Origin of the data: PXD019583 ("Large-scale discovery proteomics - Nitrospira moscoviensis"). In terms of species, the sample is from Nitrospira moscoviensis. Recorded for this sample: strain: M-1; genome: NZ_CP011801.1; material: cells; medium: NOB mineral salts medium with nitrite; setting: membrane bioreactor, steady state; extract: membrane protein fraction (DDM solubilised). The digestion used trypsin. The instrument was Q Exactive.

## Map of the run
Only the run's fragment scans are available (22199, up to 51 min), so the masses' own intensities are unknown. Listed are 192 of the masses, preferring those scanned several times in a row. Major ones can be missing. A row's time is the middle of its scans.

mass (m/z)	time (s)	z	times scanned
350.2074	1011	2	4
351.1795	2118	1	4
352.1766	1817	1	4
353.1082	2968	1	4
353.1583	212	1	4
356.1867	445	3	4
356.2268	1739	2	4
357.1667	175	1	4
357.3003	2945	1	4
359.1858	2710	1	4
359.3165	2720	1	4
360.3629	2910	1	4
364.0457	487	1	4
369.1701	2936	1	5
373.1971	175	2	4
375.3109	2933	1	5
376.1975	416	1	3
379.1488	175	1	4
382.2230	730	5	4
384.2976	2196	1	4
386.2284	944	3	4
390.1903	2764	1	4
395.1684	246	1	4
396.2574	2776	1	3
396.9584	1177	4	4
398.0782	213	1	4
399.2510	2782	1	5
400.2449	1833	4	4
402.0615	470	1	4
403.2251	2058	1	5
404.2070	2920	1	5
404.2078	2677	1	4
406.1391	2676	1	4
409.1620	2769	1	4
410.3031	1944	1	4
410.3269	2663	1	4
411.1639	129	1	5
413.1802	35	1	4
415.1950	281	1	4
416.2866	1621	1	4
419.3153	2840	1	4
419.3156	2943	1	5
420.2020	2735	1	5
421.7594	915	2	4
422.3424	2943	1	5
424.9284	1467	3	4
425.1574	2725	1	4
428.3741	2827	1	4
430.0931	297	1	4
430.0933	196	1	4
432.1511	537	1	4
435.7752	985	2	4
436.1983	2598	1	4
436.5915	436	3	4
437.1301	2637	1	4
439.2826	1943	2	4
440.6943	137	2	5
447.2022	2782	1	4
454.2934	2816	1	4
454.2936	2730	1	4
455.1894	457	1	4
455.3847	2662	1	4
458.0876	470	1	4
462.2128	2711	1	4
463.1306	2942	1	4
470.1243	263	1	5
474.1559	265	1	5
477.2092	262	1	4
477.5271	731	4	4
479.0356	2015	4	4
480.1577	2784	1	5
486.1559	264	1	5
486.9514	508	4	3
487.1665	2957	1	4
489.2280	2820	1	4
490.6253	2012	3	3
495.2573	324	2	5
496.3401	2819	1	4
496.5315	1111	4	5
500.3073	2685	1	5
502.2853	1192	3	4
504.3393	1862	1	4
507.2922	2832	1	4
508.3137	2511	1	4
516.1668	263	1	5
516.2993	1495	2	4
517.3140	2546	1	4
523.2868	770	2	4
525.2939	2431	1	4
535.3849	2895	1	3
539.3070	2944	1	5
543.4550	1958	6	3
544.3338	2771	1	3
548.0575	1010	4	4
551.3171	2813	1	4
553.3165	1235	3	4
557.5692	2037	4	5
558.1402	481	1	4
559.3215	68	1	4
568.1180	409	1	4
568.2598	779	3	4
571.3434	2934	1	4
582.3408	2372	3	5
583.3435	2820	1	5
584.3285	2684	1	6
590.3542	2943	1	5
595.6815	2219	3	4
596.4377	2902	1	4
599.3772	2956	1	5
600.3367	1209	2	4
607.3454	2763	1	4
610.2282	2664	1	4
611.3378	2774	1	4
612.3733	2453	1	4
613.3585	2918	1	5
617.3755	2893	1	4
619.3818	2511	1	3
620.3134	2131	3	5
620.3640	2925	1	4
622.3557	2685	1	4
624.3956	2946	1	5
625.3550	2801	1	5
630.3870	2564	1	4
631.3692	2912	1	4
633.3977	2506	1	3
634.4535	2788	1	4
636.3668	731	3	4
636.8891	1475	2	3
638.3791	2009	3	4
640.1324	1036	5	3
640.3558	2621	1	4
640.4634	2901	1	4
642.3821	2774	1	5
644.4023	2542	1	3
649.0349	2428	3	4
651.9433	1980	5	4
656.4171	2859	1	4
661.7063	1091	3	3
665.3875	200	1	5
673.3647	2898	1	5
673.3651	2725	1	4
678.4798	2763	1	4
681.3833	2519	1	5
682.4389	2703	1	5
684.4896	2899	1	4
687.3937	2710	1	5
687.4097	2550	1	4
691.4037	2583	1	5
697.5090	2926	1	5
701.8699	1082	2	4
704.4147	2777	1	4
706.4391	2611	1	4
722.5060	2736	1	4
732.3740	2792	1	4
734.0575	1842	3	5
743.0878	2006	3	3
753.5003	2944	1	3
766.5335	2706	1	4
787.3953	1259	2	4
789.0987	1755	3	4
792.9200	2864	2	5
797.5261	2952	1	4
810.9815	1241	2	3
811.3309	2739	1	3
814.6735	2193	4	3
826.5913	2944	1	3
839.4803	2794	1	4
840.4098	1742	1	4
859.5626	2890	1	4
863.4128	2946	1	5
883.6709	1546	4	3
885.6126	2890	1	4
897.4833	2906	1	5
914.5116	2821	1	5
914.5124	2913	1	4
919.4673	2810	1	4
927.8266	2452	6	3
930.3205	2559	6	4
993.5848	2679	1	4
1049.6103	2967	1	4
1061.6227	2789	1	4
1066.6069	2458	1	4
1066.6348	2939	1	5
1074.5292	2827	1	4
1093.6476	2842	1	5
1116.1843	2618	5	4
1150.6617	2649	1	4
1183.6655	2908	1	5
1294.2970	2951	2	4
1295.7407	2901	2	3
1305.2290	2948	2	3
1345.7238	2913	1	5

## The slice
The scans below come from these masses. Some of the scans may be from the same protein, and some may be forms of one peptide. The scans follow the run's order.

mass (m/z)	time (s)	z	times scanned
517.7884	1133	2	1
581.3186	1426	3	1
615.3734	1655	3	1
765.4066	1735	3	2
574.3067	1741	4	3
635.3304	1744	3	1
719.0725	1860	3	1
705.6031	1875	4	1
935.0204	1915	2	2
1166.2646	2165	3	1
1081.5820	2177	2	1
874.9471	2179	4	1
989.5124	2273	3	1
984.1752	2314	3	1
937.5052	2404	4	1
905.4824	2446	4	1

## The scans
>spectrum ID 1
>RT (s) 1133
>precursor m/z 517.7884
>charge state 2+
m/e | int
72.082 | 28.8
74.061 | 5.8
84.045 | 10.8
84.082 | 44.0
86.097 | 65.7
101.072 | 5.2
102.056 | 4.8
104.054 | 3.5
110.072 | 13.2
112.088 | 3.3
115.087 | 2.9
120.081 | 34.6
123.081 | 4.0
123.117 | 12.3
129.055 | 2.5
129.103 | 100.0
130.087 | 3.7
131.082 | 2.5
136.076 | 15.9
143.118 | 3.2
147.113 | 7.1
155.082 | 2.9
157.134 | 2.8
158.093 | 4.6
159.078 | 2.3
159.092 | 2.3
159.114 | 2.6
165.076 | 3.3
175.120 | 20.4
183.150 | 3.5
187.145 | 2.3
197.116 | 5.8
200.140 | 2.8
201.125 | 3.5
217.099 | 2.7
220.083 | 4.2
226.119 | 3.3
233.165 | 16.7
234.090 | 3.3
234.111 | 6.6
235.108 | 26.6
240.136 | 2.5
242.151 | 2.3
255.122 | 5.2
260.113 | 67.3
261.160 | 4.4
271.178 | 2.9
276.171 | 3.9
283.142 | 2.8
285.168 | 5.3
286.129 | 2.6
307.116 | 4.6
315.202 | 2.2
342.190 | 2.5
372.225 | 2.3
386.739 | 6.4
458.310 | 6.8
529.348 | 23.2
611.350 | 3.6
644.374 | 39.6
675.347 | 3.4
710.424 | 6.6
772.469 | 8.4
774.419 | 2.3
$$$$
Ion assignments: y1 (147.113), y3 (315.202), y4 (372.225), y7 (675.347), y8 (774.419), b2 (261.160), y1-18 (129.103), y1-17 (130.087), y2-18 (200.140), y2-17 (201.125), y7-64 (611.350), y8-64 (710.424), a2 (233.165), internal GPA (226.119), immonium V (72.082), immonium K-17 (84.082), immonium L/I (86.097), immonium M (104.054), immonium F (120.081)
Candidates:
* FIVGVM(ox)GPAK - fairly high

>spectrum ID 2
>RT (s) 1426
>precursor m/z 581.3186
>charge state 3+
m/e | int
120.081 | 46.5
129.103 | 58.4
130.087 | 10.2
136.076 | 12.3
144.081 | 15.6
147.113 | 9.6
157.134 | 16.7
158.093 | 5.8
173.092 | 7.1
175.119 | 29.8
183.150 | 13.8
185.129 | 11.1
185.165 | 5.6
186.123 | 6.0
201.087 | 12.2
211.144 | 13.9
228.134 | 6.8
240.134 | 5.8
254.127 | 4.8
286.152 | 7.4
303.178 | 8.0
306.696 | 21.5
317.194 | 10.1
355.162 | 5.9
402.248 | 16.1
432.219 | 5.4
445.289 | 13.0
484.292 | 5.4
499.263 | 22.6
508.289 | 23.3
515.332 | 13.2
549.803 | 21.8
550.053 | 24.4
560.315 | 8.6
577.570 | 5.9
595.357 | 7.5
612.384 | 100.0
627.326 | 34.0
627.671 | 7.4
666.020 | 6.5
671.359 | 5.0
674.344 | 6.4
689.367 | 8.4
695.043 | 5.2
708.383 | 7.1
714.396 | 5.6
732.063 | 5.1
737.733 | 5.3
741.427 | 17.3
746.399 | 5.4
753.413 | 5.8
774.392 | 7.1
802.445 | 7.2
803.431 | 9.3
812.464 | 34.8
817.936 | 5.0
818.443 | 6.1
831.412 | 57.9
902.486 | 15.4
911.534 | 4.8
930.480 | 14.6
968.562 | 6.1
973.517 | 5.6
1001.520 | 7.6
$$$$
Ion assignments: y1 (175.119), y2 (303.178), y3 (402.248), y4 (515.332), y5 (612.384), y5^2 (306.696), y6 (741.427), y7 (812.464), y8 (911.534), y9 (968.562), b4 (499.263), b5 (627.326), b6 (774.392), b7 (831.412), b8 (930.480), b9 (1001.520), y1-17 (158.093), y2-17 (286.152), y5-17 (595.357), y10-17^2 (549.803), b2-17 (254.127), a6 (746.399), a8 (902.486), internal AE-28 (173.092), internal PL-28 (183.150), internal AE (201.087), internal PL (211.144), internal VQ (228.134), immonium F (120.081)
Candidates:
* NRIDQFGVAEPLVQR - high

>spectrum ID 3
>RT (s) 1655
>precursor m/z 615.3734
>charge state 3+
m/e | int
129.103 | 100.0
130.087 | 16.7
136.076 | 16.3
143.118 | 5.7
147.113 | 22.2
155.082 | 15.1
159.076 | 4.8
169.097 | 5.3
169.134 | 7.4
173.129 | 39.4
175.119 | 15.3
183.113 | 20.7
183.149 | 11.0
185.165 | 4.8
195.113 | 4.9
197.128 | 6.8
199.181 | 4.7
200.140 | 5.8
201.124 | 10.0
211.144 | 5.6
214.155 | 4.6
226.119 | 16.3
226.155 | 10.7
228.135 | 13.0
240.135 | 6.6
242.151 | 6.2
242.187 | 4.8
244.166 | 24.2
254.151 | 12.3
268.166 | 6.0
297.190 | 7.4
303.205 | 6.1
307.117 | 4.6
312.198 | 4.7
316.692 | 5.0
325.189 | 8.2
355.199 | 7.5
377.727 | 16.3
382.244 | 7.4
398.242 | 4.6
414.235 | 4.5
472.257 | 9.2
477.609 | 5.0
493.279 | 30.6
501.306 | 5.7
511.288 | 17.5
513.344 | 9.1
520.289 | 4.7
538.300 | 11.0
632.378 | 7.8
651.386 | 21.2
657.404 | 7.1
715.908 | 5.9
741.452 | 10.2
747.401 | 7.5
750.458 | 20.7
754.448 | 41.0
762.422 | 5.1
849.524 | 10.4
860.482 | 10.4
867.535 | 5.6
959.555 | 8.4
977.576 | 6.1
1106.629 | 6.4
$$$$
Ion assignments: y1 (147.113), y2 (244.166), y4 (501.306), y6 (657.404), y7 (754.448), y7^2 (377.727), y8 (867.535), b5 (538.300), b6 (651.386), b7 (750.458), b8 (849.524), b9 (977.576), y1-18 (129.103), y1-17 (130.087), y2-18 (226.155), y3-18 (355.199), y4-18^2 (242.151), b5-18 (520.289), a3 (254.151), internal LPG (268.166), internal PGVK (382.244), internal GVKE (414.235), internal PGVKE (511.288)
Candidates:
* (pyro)-QGLKQIVVQLPGVKEPK - high

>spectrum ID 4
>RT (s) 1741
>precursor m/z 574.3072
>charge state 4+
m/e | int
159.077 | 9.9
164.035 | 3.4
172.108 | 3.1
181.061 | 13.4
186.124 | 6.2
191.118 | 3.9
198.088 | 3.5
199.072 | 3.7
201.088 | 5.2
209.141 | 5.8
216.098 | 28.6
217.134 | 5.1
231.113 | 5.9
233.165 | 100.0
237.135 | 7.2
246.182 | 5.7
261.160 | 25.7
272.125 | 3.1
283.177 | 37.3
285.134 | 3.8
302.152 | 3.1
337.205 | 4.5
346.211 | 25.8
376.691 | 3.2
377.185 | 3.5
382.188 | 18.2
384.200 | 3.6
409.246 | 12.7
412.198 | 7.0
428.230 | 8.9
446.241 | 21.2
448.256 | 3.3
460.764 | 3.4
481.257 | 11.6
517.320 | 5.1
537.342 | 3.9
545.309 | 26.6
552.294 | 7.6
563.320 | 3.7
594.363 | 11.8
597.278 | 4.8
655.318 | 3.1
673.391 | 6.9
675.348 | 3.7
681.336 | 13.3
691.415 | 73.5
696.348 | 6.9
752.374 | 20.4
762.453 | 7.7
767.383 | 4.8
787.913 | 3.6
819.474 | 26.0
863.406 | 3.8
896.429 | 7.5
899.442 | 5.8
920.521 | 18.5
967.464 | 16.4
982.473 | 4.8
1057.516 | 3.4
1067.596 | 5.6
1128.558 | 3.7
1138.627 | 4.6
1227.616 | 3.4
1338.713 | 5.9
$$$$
Ion assignments: y2 (246.182), y3 (409.246), y4 (537.342), y5 (594.363), y6 (691.415), y6^2 (346.211), y7 (762.453), y8 (819.474), y9 (920.521), y9^2 (460.764), y10 (1067.596), y11 (1138.627), y13 (1338.713), b2 (261.160), b11 (1227.616), a2 (233.165), internal TG (159.077), internal GK (186.124), internal SQ-18 (198.088), internal AE (201.088), internal HV-28 (209.141), internal SQ (216.098), internal HV (237.135), internal AEA (272.125), internal PGK (283.177), internal FH (285.134), internal AFTG (377.185), internal PFH (382.188), internal PGKY (446.241), internal GKYV (448.256), internal PFHV (481.257), internal PGKYV (545.309), internal PFHVA (552.294), internal PFHVAE (681.336)
Candidates:
* FLSQPFHVAEAFTGAPGKYVK - high

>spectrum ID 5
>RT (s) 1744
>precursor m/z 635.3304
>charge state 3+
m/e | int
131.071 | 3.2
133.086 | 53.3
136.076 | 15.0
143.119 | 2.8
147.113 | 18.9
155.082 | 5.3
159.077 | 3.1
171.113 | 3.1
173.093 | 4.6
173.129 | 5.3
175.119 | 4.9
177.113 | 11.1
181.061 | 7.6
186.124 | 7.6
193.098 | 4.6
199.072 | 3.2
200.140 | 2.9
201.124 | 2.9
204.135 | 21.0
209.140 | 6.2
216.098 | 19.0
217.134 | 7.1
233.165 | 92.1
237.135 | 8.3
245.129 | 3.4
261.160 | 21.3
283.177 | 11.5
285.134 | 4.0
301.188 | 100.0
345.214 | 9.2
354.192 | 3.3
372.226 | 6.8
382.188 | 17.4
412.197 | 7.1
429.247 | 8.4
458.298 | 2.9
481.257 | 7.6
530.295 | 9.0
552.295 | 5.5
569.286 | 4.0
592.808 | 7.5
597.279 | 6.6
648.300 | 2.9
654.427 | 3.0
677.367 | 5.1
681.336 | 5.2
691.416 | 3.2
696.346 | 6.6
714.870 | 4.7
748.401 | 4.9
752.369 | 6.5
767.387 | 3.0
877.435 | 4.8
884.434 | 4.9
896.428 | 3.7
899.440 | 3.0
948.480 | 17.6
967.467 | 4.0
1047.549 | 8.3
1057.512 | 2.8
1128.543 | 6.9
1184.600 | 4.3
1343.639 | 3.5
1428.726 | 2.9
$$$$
Relative to scan 4, this peptide measures about 390.23 Da lighter. The peaks in common include that scan's b2. Moved by the same mass: that scan's y4 to 147.113 (y1 here), y5 to 204.135 (y2 here), y6 to 301.188 (y3 here), y7 to 372.226 (y4 here), y8 to 429.247 (y5 here).
Ion assignments: y1 (147.113), y2 (204.135), y3 (301.188), y4 (372.226), y5 (429.247), y6 (530.295), y7 (677.367), y8 (748.401), y9 (877.435), y10 (948.480), y11 (1047.549), y12 (1184.600), y12^2 (592.808), y14 (1428.726), y14^2 (714.870), b2 (261.160), y2-18 (186.124), y3-18 (283.177), a2 (233.165), internal VA-28 (143.119), internal PG (155.082), internal TG (159.077), internal VA (171.113), internal LS-28 (173.129), internal LS (201.124), internal HV-28 (209.140), internal SQ (216.098), internal PF-28 (217.134), internal HV (237.135), internal PF (245.129), internal FH (285.134), internal PFH (382.188), internal PFHV (481.257), internal PFHVA (552.295), internal PFHVAE (681.336)
Candidates:
* FLSQPFHVAEAFTGAPGK - high

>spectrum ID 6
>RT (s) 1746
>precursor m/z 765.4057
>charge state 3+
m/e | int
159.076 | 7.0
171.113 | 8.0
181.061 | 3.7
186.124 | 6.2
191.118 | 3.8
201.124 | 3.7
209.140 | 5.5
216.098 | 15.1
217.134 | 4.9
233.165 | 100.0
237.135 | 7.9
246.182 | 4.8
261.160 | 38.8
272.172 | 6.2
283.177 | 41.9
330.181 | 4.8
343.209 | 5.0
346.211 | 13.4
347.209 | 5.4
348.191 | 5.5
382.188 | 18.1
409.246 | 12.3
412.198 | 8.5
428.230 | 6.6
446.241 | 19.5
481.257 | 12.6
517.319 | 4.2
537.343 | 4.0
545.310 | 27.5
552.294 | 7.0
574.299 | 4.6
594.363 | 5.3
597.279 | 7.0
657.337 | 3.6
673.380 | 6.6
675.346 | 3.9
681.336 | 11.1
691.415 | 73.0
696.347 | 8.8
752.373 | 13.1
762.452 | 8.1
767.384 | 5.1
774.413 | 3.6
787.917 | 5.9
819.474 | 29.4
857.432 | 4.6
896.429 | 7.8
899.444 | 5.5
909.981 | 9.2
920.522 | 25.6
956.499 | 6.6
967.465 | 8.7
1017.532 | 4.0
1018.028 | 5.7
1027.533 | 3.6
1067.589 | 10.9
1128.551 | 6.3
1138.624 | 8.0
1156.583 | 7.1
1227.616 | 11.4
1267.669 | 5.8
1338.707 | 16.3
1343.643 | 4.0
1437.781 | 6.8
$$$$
The same neutral mass as scan 4, at another charge and at about the same time. Shared peaks include scan 4's y6, y6^2, y7, y8, y9, y10, y11 and y13.
Ion assignments: y2 (246.182), y3 (409.246), y4 (537.343), y5 (594.363), y6 (691.415), y6^2 (346.211), y7 (762.452), y8 (819.474), y9 (920.522), y10 (1067.589), y11 (1138.624), y12 (1267.669), y13 (1338.707), y14 (1437.781), y15^2 (787.917), y17^2 (909.981), y19^2 (1017.532), b2 (261.160), b3 (348.191), b7 (857.432), b8 (956.499), b9 (1027.533), b10 (1156.583), b11 (1227.616), b3-18 (330.181), a2 (233.165), internal TG (159.076), internal VA (171.113), internal GK (186.124), internal LS (201.124), internal HV-28 (209.140), internal SQ (216.098), internal HV (237.135), internal PGK (283.177), internal PFH (382.188), internal PGKY (446.241), internal PFHV (481.257), internal PGKYV (545.310), internal PFHVA (552.294), internal PFHVAE (681.336), y19^2 13C (1018.028)
Candidates:
* FLSQPFHVAEAFTGAPGKYVK - high

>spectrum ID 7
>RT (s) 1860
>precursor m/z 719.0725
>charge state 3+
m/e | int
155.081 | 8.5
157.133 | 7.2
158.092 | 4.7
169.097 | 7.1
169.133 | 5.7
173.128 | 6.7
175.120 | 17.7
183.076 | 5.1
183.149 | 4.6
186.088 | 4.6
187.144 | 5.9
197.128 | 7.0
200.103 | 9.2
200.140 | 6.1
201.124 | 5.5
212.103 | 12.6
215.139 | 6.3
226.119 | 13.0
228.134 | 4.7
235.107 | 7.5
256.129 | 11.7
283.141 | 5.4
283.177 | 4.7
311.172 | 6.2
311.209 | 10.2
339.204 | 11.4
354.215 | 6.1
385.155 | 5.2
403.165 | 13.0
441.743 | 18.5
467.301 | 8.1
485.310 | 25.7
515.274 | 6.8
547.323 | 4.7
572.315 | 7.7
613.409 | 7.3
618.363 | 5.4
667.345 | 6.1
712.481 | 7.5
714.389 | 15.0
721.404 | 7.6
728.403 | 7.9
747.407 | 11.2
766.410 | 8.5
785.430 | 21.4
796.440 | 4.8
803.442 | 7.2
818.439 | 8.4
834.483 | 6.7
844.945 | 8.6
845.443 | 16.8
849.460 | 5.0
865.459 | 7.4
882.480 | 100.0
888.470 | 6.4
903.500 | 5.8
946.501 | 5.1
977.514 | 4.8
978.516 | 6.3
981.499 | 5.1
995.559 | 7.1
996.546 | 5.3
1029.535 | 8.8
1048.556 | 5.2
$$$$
Ion assignments: y1 (175.120), y5 (572.315), y7 (728.403), y8 (785.430), y9 (882.480), y9^2 (441.743), y10 (995.559), b5 (547.323), b6 (618.363), b7 (747.407), b8 (818.439), b9 (946.501), b14^2 (714.389), b17^2 (849.460), y1-17 (158.092), y3-17 (354.215), y9-17 (865.459), y16-17^2 (796.440), b10-18 (1029.535), b10-18^2 (515.274), internal PG (155.081), internal PV-28 (169.133), internal TL-28 (187.144), internal PV (197.128), internal AQ (200.103), internal AK (200.140), internal PGG (212.103), internal TL (215.139), internal PGGV (311.172)
Candidates:
* SAKLFAEAQTLIPGGVNSPVR - high

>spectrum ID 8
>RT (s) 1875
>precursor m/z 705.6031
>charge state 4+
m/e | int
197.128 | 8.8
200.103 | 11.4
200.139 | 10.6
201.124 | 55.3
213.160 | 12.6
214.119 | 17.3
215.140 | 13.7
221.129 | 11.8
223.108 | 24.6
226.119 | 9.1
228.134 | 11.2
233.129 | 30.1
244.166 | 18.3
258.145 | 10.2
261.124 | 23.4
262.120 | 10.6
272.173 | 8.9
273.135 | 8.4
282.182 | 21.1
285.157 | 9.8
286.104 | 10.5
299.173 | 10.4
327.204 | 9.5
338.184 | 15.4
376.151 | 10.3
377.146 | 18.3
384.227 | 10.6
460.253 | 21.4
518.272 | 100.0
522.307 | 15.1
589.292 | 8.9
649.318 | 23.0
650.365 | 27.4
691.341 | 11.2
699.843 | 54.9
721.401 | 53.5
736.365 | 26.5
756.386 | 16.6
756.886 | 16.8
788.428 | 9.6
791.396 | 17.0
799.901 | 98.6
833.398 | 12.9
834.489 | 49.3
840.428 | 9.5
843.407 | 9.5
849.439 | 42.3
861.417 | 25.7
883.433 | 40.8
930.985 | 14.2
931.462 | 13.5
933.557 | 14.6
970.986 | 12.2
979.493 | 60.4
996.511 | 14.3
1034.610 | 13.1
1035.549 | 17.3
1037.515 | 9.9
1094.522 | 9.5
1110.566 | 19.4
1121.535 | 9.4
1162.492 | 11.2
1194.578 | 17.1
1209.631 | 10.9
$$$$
Ion assignments: y3^2 (226.119), y9^2 (518.272), y11^2 (649.318), y12^2 (699.843), y13^2 (756.386), y14^2 (799.901), y15^2 (849.439), y17^2 (979.493), b8 (861.417), b10 (1121.535), y7-17 (833.398), y14-17^2 (791.396), y15-18^2 (840.428), y17-17^2 (970.986), b3-18 (282.182), b8-18 (843.407), internal IT-18 (197.128), internal SI (201.124), internal IT (215.140), internal PY-28 (233.129), internal SIG (258.145), internal PY (261.124), internal FN (262.120), internal IGQ (299.173), internal DPY (376.151), internal FND (377.146), y13^2 13C (756.886)
Candidates:
* VSIGQFNDPYVSITFDGKGGREFER selected as M+1 - fairly high

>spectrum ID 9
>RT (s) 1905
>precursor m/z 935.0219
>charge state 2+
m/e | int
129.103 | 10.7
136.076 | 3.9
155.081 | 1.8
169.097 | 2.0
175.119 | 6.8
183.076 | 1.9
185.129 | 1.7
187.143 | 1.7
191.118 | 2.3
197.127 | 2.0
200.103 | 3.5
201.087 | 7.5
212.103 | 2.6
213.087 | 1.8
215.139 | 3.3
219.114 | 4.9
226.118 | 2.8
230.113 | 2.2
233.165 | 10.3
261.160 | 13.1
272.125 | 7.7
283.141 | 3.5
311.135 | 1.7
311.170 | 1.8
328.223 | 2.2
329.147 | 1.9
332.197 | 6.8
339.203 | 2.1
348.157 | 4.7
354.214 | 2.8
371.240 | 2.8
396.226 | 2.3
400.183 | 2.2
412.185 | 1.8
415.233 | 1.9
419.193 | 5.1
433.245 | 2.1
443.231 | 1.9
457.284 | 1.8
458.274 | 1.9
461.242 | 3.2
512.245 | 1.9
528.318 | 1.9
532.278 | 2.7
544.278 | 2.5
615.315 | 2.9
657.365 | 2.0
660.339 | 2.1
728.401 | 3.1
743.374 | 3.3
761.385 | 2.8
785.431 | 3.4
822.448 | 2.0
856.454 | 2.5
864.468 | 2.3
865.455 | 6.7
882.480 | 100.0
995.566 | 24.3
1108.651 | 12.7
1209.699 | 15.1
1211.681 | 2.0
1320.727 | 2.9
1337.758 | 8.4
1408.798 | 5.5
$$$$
Compared with scan 7, the neutral mass is about 286.17 Da lighter. Shared peaks include scan 7's y1, y7, y8, y9 and y10. Moved by the same mass: that scan's b5 to 261.160 (b2 here), b6 to 332.197 (b3 here), b7 to 461.242 (b4 here), b8 to 532.278 (b5 here), b9 to 660.339 (b6 here).
Ion assignments: y1 (175.119), y3 (371.240), y4 (458.274), y7 (728.401), y8 (785.431), y9 (882.480), y10 (995.566), y11 (1108.651), y12 (1209.699), y13 (1337.758), y14 (1408.798), b2 (261.160), b3 (332.197), b4 (461.242), b5 (532.278), b6 (660.339), b7 (761.385), y3-17 (354.214), y9-18 (864.468), y9-17 (865.455), y13-17 (1320.727), b4-18 (443.231), b7-18 (743.374), b8-18 (856.454), a2 (233.165), a4 (433.245), internal PG (155.081), internal AE-18 (183.076), internal TL-28 (187.143), internal FA-28 (191.118), internal PV (197.127), internal AQ (200.103), internal AE (201.087), internal PGG (212.103), internal TL (215.139), internal FA (219.114), internal QT (230.113), internal AEA (272.125), internal EAQ-18 (311.135), internal PGGV (311.170), internal TLI (328.223), internal EAQ (329.147), internal FAE (348.157), internal AEAQ (400.183), internal FAEA (419.193), internal PGGVNS (512.245)
Candidates:
* LFAEAQTLIPGGVNSPVR - high

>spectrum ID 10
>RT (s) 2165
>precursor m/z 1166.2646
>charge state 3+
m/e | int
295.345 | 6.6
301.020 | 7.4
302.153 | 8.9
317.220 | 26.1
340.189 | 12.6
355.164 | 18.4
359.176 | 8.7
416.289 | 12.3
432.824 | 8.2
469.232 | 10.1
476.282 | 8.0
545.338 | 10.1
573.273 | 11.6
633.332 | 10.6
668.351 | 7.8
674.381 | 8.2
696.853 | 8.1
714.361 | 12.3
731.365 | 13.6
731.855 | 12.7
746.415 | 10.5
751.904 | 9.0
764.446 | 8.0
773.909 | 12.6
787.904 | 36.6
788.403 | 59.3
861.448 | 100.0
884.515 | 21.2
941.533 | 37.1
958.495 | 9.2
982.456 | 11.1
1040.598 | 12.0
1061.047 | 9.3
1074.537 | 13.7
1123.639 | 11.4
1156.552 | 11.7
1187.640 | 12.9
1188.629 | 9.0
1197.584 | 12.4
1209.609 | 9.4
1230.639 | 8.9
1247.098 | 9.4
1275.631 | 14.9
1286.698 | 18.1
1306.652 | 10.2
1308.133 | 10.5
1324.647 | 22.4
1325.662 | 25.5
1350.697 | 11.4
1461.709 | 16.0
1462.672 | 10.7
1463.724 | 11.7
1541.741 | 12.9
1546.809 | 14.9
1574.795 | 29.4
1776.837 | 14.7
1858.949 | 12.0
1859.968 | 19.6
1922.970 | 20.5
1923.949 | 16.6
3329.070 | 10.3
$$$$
Ion assignments: y3 (317.220), y4 (416.289), y5 (545.338), y6 (674.381), y8 (884.515), y9 (941.533), y10 (1040.598), y11 (1187.640), y12 (1350.697), y17 (1922.970), b5 (633.332), b6 (746.415), b7 (861.448), b10 (1209.609), b11 (1324.647), b12 (1461.709), b12^2 (731.365), b13 (1574.795), b13^2 (787.904), y11-64 (1123.639), y12-64 (1286.698), b11-18 (1306.652), a13 (1546.809), internal LPE (340.189), internal PEQ (355.164), internal PIEE (469.232), b13^2 13C (788.403), b11 13C (1325.662)
Candidates:
* SFREILDGKYDHLPEQAFYM(ox)VGPIEEVVAK - fairly high

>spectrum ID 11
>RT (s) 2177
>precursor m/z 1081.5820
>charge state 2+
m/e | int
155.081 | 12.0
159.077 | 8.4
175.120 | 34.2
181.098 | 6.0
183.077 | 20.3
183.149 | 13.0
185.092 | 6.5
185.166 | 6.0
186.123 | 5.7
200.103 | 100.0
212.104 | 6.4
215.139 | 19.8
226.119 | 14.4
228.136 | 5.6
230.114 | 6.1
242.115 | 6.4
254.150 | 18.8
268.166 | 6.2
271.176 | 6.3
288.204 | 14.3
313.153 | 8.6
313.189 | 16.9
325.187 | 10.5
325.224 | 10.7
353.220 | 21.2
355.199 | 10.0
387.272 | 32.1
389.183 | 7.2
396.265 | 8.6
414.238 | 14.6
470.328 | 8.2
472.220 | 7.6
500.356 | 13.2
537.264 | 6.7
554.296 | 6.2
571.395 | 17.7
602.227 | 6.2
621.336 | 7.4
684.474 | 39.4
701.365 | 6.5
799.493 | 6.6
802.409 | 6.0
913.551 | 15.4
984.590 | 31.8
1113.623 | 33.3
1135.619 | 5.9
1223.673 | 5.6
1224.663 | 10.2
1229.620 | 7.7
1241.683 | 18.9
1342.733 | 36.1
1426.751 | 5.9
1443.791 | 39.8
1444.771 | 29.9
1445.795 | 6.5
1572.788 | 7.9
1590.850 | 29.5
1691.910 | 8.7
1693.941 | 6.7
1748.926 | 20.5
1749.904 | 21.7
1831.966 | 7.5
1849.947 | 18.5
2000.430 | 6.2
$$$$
Ion assignments: y1 (175.120), y2 (288.204), y3 (387.272), y4 (500.356), y5 (571.395), y6 (684.474), y7 (799.493), y8 (913.551), y9 (984.590), y10 (1113.623), y11 (1241.683), y11^2 (621.336), y12 (1342.733), y13 (1443.791), y14 (1590.850), y15 (1691.910), y16 (1748.926), y17 (1849.947), b2 (200.103), b3 (313.189), b4 (414.238), y2-17 (271.176), y11-18 (1223.673), y11-17 (1224.663), y13-17 (1426.751), y17-18 (1831.966), b2-17 (183.077), b6-18 (554.296), b7-18 (701.365), b8-18 (802.409), internal TG (159.077), internal TQ-18 (212.104), internal IT (215.139), internal TQ (230.114)
Candidates:
* AQITGTFTTQEANDLAIVLR - high

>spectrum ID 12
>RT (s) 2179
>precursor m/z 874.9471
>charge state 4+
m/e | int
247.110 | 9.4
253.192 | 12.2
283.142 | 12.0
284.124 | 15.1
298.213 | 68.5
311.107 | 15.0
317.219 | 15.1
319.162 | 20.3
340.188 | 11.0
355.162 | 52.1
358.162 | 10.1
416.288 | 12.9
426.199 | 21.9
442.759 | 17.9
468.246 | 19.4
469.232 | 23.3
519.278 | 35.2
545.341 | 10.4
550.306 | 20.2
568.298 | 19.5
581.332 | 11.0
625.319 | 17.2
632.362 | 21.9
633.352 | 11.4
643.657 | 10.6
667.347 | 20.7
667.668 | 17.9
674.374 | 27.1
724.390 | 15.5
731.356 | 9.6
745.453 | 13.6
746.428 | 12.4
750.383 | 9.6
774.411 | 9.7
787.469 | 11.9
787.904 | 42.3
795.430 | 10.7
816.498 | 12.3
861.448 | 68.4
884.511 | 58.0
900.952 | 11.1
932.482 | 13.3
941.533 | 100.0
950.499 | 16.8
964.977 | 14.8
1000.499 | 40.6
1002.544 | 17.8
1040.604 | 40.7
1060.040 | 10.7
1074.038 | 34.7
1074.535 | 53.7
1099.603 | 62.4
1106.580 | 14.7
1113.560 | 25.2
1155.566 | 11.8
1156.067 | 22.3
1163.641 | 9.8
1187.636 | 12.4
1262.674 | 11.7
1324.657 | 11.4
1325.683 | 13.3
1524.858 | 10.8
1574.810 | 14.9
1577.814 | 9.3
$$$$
The same neutral mass as scan 10, in a different charge state and at about the same time. Shared peaks include scan 10's b13^2, y3, y4, y6, y8, y9, y10 and y11.
Ion assignments: y3 (317.219), y4 (416.288), y6 (674.374), y8 (884.511), y8^2 (442.759), y9 (941.533), y10 (1040.604), y11 (1187.636), b6 (746.428), b7 (861.448), b11 (1324.657), b12^2 (731.356), b13 (1574.810), b13^2 (787.904), b15^2 (900.952), b16^2 (964.977), b16^3 (643.657), b17^2 (1000.499), b18^2 (1074.038), b19^2 (1155.566), y12-17^2 (667.347), internal M(ox)V (247.110), internal YM(ox) (311.107), internal LPE (340.188), internal PEQ (355.162), internal EEV (358.162), internal PEQA (426.199), internal LPEQ (468.246), internal PIEE (469.232), internal PIEEV (568.298), b18^2 13C (1074.535), b19^2 13C (1156.067)
Candidates:
* SFREILDGKYDHLPEQAFYM(ox)VGPIEEVVAK - high

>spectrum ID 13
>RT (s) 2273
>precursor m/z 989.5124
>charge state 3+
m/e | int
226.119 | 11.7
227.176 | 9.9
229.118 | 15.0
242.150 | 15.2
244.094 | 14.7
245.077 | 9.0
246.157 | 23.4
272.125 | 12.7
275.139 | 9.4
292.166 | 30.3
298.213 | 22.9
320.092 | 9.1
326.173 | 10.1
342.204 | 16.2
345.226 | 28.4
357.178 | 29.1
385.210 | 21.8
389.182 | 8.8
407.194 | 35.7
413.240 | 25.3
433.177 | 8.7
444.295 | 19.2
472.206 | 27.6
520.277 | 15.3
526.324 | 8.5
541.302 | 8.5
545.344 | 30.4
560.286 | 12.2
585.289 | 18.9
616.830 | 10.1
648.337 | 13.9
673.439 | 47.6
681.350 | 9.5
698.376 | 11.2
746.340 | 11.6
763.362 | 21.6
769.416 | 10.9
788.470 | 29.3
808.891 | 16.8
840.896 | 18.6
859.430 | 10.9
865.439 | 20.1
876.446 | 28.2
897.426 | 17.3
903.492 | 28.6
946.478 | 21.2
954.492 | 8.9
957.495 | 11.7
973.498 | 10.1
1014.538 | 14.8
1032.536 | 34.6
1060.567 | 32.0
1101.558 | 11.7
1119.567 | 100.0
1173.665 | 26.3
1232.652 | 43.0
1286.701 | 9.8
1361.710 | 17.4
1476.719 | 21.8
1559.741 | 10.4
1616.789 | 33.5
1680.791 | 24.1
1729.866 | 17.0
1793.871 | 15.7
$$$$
Ion assignments: y2 (246.157), y3 (345.226), y4 (444.295), y5 (545.344), y6 (673.439), y7 (788.470), y8 (903.492), y9 (1032.536), y10 (1119.567), y10^2 (560.286), y11 (1232.652), y11^2 (616.830), y12 (1361.710), y12^2 (681.350), y13 (1476.719), y15 (1680.791), y15^2 (840.896), y16 (1793.871), y16^2 (897.426), b2 (292.166), b3 (407.194), b4 (520.277), b5 (648.337), b6 (763.362), b7 (876.446), b9 (1060.567), b10 (1173.665), y9-18 (1014.538), y10-18 (1101.558), y15-64 (1616.789), y15-64^2 (808.891), y16-64 (1729.866), y16-64^2 (865.439), b2-17 (275.139), b3-18 (389.182), b6-17 (746.340), b7-17 (859.430), internal II (227.176), internal DL (229.118), internal LQ (242.150), internal QD (244.094), internal DE (245.077), internal IIA (298.213), internal GM(ox)D (320.092), internal DII (342.204), internal DLQ (357.178), internal DIIA (413.240), internal LGM(ox)D (433.177), internal DLQD (472.206)
Candidates:
* YKDLQDIIAILGM(ox)DELSEDDKTVVAR - high

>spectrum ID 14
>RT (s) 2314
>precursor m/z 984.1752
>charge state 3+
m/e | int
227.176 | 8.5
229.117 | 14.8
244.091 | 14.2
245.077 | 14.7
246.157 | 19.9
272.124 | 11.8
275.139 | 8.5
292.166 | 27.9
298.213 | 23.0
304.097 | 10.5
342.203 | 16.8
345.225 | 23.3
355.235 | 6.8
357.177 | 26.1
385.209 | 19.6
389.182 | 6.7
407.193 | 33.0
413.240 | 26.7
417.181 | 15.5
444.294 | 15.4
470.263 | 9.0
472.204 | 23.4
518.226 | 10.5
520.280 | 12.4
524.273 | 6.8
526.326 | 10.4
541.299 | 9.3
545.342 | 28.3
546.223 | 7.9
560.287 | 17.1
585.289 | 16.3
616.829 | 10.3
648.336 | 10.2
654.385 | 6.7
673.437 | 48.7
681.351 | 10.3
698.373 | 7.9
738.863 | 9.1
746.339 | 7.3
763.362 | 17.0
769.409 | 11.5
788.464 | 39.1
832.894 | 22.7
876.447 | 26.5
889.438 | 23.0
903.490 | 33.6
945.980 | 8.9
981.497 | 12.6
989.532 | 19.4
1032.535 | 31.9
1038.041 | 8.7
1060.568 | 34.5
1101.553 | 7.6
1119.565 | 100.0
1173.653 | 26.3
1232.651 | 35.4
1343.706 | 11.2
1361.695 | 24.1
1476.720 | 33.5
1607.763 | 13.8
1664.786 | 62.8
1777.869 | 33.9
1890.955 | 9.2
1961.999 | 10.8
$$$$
Relative to scan 13, the neutral mass is about 16.01 Da lighter. The peaks in common include that scan's y9, y10, y10^2, y11, y11^2, y12, y12^2 and y13. Moved by the same mass, divided by the ion's charge: scan 13's y15 to 1664.786, y15^2 to 832.894, y16 to 1777.869, y16^2 to 889.438.
Ion assignments: y2 (246.157), y3 (345.225), y4 (444.294), y5 (545.342), y6 (673.437), y7 (788.464), y8 (903.490), y9 (1032.535), y10 (1119.565), y10^2 (560.287), y11 (1232.651), y11^2 (616.829), y12 (1361.695), y12^2 (681.351), y13 (1476.720), y13^2 (738.863), y14 (1607.763), y15 (1664.786), y15^2 (832.894), y16 (1777.869), y16^2 (889.438), y17 (1890.955), y17^2 (945.980), y18 (1961.999), y18^2 (981.497), y19^2 (1038.041), b2 (292.166), b3 (407.193), b4 (520.280), b5 (648.336), b6 (763.362), b7 (876.447), b8 (989.532), b9 (1060.568), b10 (1173.653), y10-18 (1101.553), b2-17 (275.139), b3-18 (389.182), b6-17 (746.339), internal II (227.176), internal DL (229.117), internal QD (244.091), internal DE (245.077), internal IIA (298.213), internal GMD (304.097), internal DII (342.203), internal AILG (355.235), internal DLQ (357.177), internal DIIA (413.240), internal LGMD (417.181), internal LQDI (470.263), internal DLQD (472.204)
Candidates:
* YKDLQDIIAILGMDELSEDDKTVVAR - high

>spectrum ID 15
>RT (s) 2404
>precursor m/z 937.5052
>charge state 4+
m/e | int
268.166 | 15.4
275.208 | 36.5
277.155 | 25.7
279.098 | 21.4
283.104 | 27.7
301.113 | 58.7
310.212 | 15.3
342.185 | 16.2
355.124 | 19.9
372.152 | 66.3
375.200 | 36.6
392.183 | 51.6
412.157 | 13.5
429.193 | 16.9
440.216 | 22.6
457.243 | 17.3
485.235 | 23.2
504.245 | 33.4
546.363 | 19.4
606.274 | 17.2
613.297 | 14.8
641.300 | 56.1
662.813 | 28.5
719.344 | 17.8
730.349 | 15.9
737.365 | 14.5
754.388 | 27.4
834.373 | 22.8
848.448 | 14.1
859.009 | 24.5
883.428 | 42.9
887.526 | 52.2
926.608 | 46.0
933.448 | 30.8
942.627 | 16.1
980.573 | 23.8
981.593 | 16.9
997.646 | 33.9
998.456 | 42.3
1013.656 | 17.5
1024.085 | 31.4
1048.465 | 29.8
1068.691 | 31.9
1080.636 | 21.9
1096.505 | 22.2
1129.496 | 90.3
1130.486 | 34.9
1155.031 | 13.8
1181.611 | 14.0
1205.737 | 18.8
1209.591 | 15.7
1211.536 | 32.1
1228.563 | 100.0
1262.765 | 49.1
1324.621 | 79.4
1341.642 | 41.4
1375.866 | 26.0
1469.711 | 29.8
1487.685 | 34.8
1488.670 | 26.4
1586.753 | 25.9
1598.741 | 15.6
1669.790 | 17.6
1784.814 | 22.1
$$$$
Ion assignments: y2 (275.208), y5 (546.363), y9 (926.608), y10 (997.646), y11 (1068.691), y12 (1205.737), y13 (1262.765), y14 (1375.866), y17^2 (859.009), y18^2 (887.526), y19^2 (980.573), y20^2 (1024.085), y21^2 (1080.636), b2 (277.155), b3 (392.183), b5 (606.274), b8 (933.448), b9 (1096.505), b10 (1209.591), b11 (1324.621), b11^2 (662.813), b12 (1487.685), b13 (1586.753), internal PAV (268.166), internal PMI (342.185)
Candidates:
* LYDVDGNRYLDYVLSWGPMILGHAAPAVISAIKK selected as M+1 - high

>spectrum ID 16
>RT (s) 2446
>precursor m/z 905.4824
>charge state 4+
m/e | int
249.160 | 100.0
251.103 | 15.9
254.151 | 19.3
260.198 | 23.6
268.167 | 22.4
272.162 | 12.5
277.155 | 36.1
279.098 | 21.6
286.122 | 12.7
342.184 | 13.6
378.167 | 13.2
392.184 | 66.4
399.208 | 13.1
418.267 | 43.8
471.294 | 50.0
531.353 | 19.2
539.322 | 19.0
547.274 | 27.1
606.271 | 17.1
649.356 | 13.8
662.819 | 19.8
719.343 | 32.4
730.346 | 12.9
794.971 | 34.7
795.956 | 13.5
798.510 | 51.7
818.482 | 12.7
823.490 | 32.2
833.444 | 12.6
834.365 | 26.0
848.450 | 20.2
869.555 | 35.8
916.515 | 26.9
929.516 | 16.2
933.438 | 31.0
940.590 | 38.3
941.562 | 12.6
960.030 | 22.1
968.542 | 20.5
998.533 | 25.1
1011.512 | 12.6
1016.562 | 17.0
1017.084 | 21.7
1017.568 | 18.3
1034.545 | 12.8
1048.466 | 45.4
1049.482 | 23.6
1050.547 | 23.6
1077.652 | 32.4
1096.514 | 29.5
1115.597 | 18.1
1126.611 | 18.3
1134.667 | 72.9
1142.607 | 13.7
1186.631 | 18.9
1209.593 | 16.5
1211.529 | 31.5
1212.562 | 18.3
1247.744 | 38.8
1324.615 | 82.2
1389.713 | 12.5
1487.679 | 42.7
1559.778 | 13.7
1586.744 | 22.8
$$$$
Ion assignments: y2 (260.198), y4 (418.267), y5 (531.353), y8 (798.510), y9 (869.555), y10 (940.590), y11 (1077.652), y11^2 (539.322), y12 (1134.667), y13 (1247.744), y16^2 (794.971), y17^2 (823.490), y18^2 (916.515), y19^2 (960.030), y20^2 (1016.562), b2 (277.155), b3 (392.184), b5 (606.271), b8 (933.438), b9 (1096.514), b10 (1209.593), b11 (1324.615), b11^2 (662.819), b12 (1487.679), b13 (1586.744), a2 (249.160), internal YD-28 (251.103), internal ISA-18 (254.151), internal PAV (268.167), internal ISA (272.162), internal YD (279.098), internal GPM (286.122), internal PMI (342.184), internal YDV (378.167), internal GPMI (399.208)
Candidates:
* LYDVDGNRYLDYVLSWGPMILGHAAPAVISAIK selected as M+1 - high

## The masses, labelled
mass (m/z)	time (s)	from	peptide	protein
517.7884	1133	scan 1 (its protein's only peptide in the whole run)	FIVGVM(ox)GPAK	Cytochrome (A0A0K2GJR4) (rests on one peptide)
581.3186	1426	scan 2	NRIDQFGVAEPLVQR	secD
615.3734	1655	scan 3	(pyro)-QGLKQIVVQLPGVKEPK	secD
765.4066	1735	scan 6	FLSQPFHVAEAFTGAPGKYVK	atpD
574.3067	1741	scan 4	FLSQPFHVAEAFTGAPGKYVK	atpD
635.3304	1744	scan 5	FLSQPFHVAEAFTGAPGK	atpD
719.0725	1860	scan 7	SAKLFAEAQTLIPGGVNSPVR	hemL
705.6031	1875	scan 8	VSIGQFNDPYVSITFDGKGGREFER selected as M+1	secD
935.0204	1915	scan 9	LFAEAQTLIPGGVNSPVR	hemL
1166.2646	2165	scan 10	SFREILDGKYDHLPEQAFYM(ox)VGPIEEVVAK	atpD
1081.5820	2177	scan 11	AQITGTFTTQEANDLAIVLR	secD
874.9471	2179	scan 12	SFREILDGKYDHLPEQAFYM(ox)VGPIEEVVAK	atpD
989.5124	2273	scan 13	YKDLQDIIAILGM(ox)DELSEDDKTVVAR	atpD
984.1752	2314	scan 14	YKDLQDIIAILGMDELSEDDKTVVAR	atpD
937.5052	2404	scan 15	LYDVDGNRYLDYVLSWGPMILGHAAPAVISAIKK selected as M+1	hemL
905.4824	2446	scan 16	LYDVDGNRYLDYVLSWGPMILGHAAPAVISAIK selected as M+1	hemL

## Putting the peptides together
- Scans 2, 3, 8 and 11: 4 peptides of Protein translocase subunit SecD (secD, A0A0K2GGE0). These scans cover residues 162-193, 282-306 and 339-358 of its 547 residues.
- Scans 4, 5, 6, 10, 12, 13 and 14: 4 peptides of ATP synthase subunit beta (atpD, A0A0K2G7Z8). These scans cover residues 384-409, 416-436 and 443-472 of its 480 residues.
- Scans 7, 9, 15 and 16: 4 peptides of Glutamate-1-semialdehyde 2,1-aminomutase (hemL, A0A0K2GJ57). These scans cover residues 6-26 and 46-79 of its 427 residues.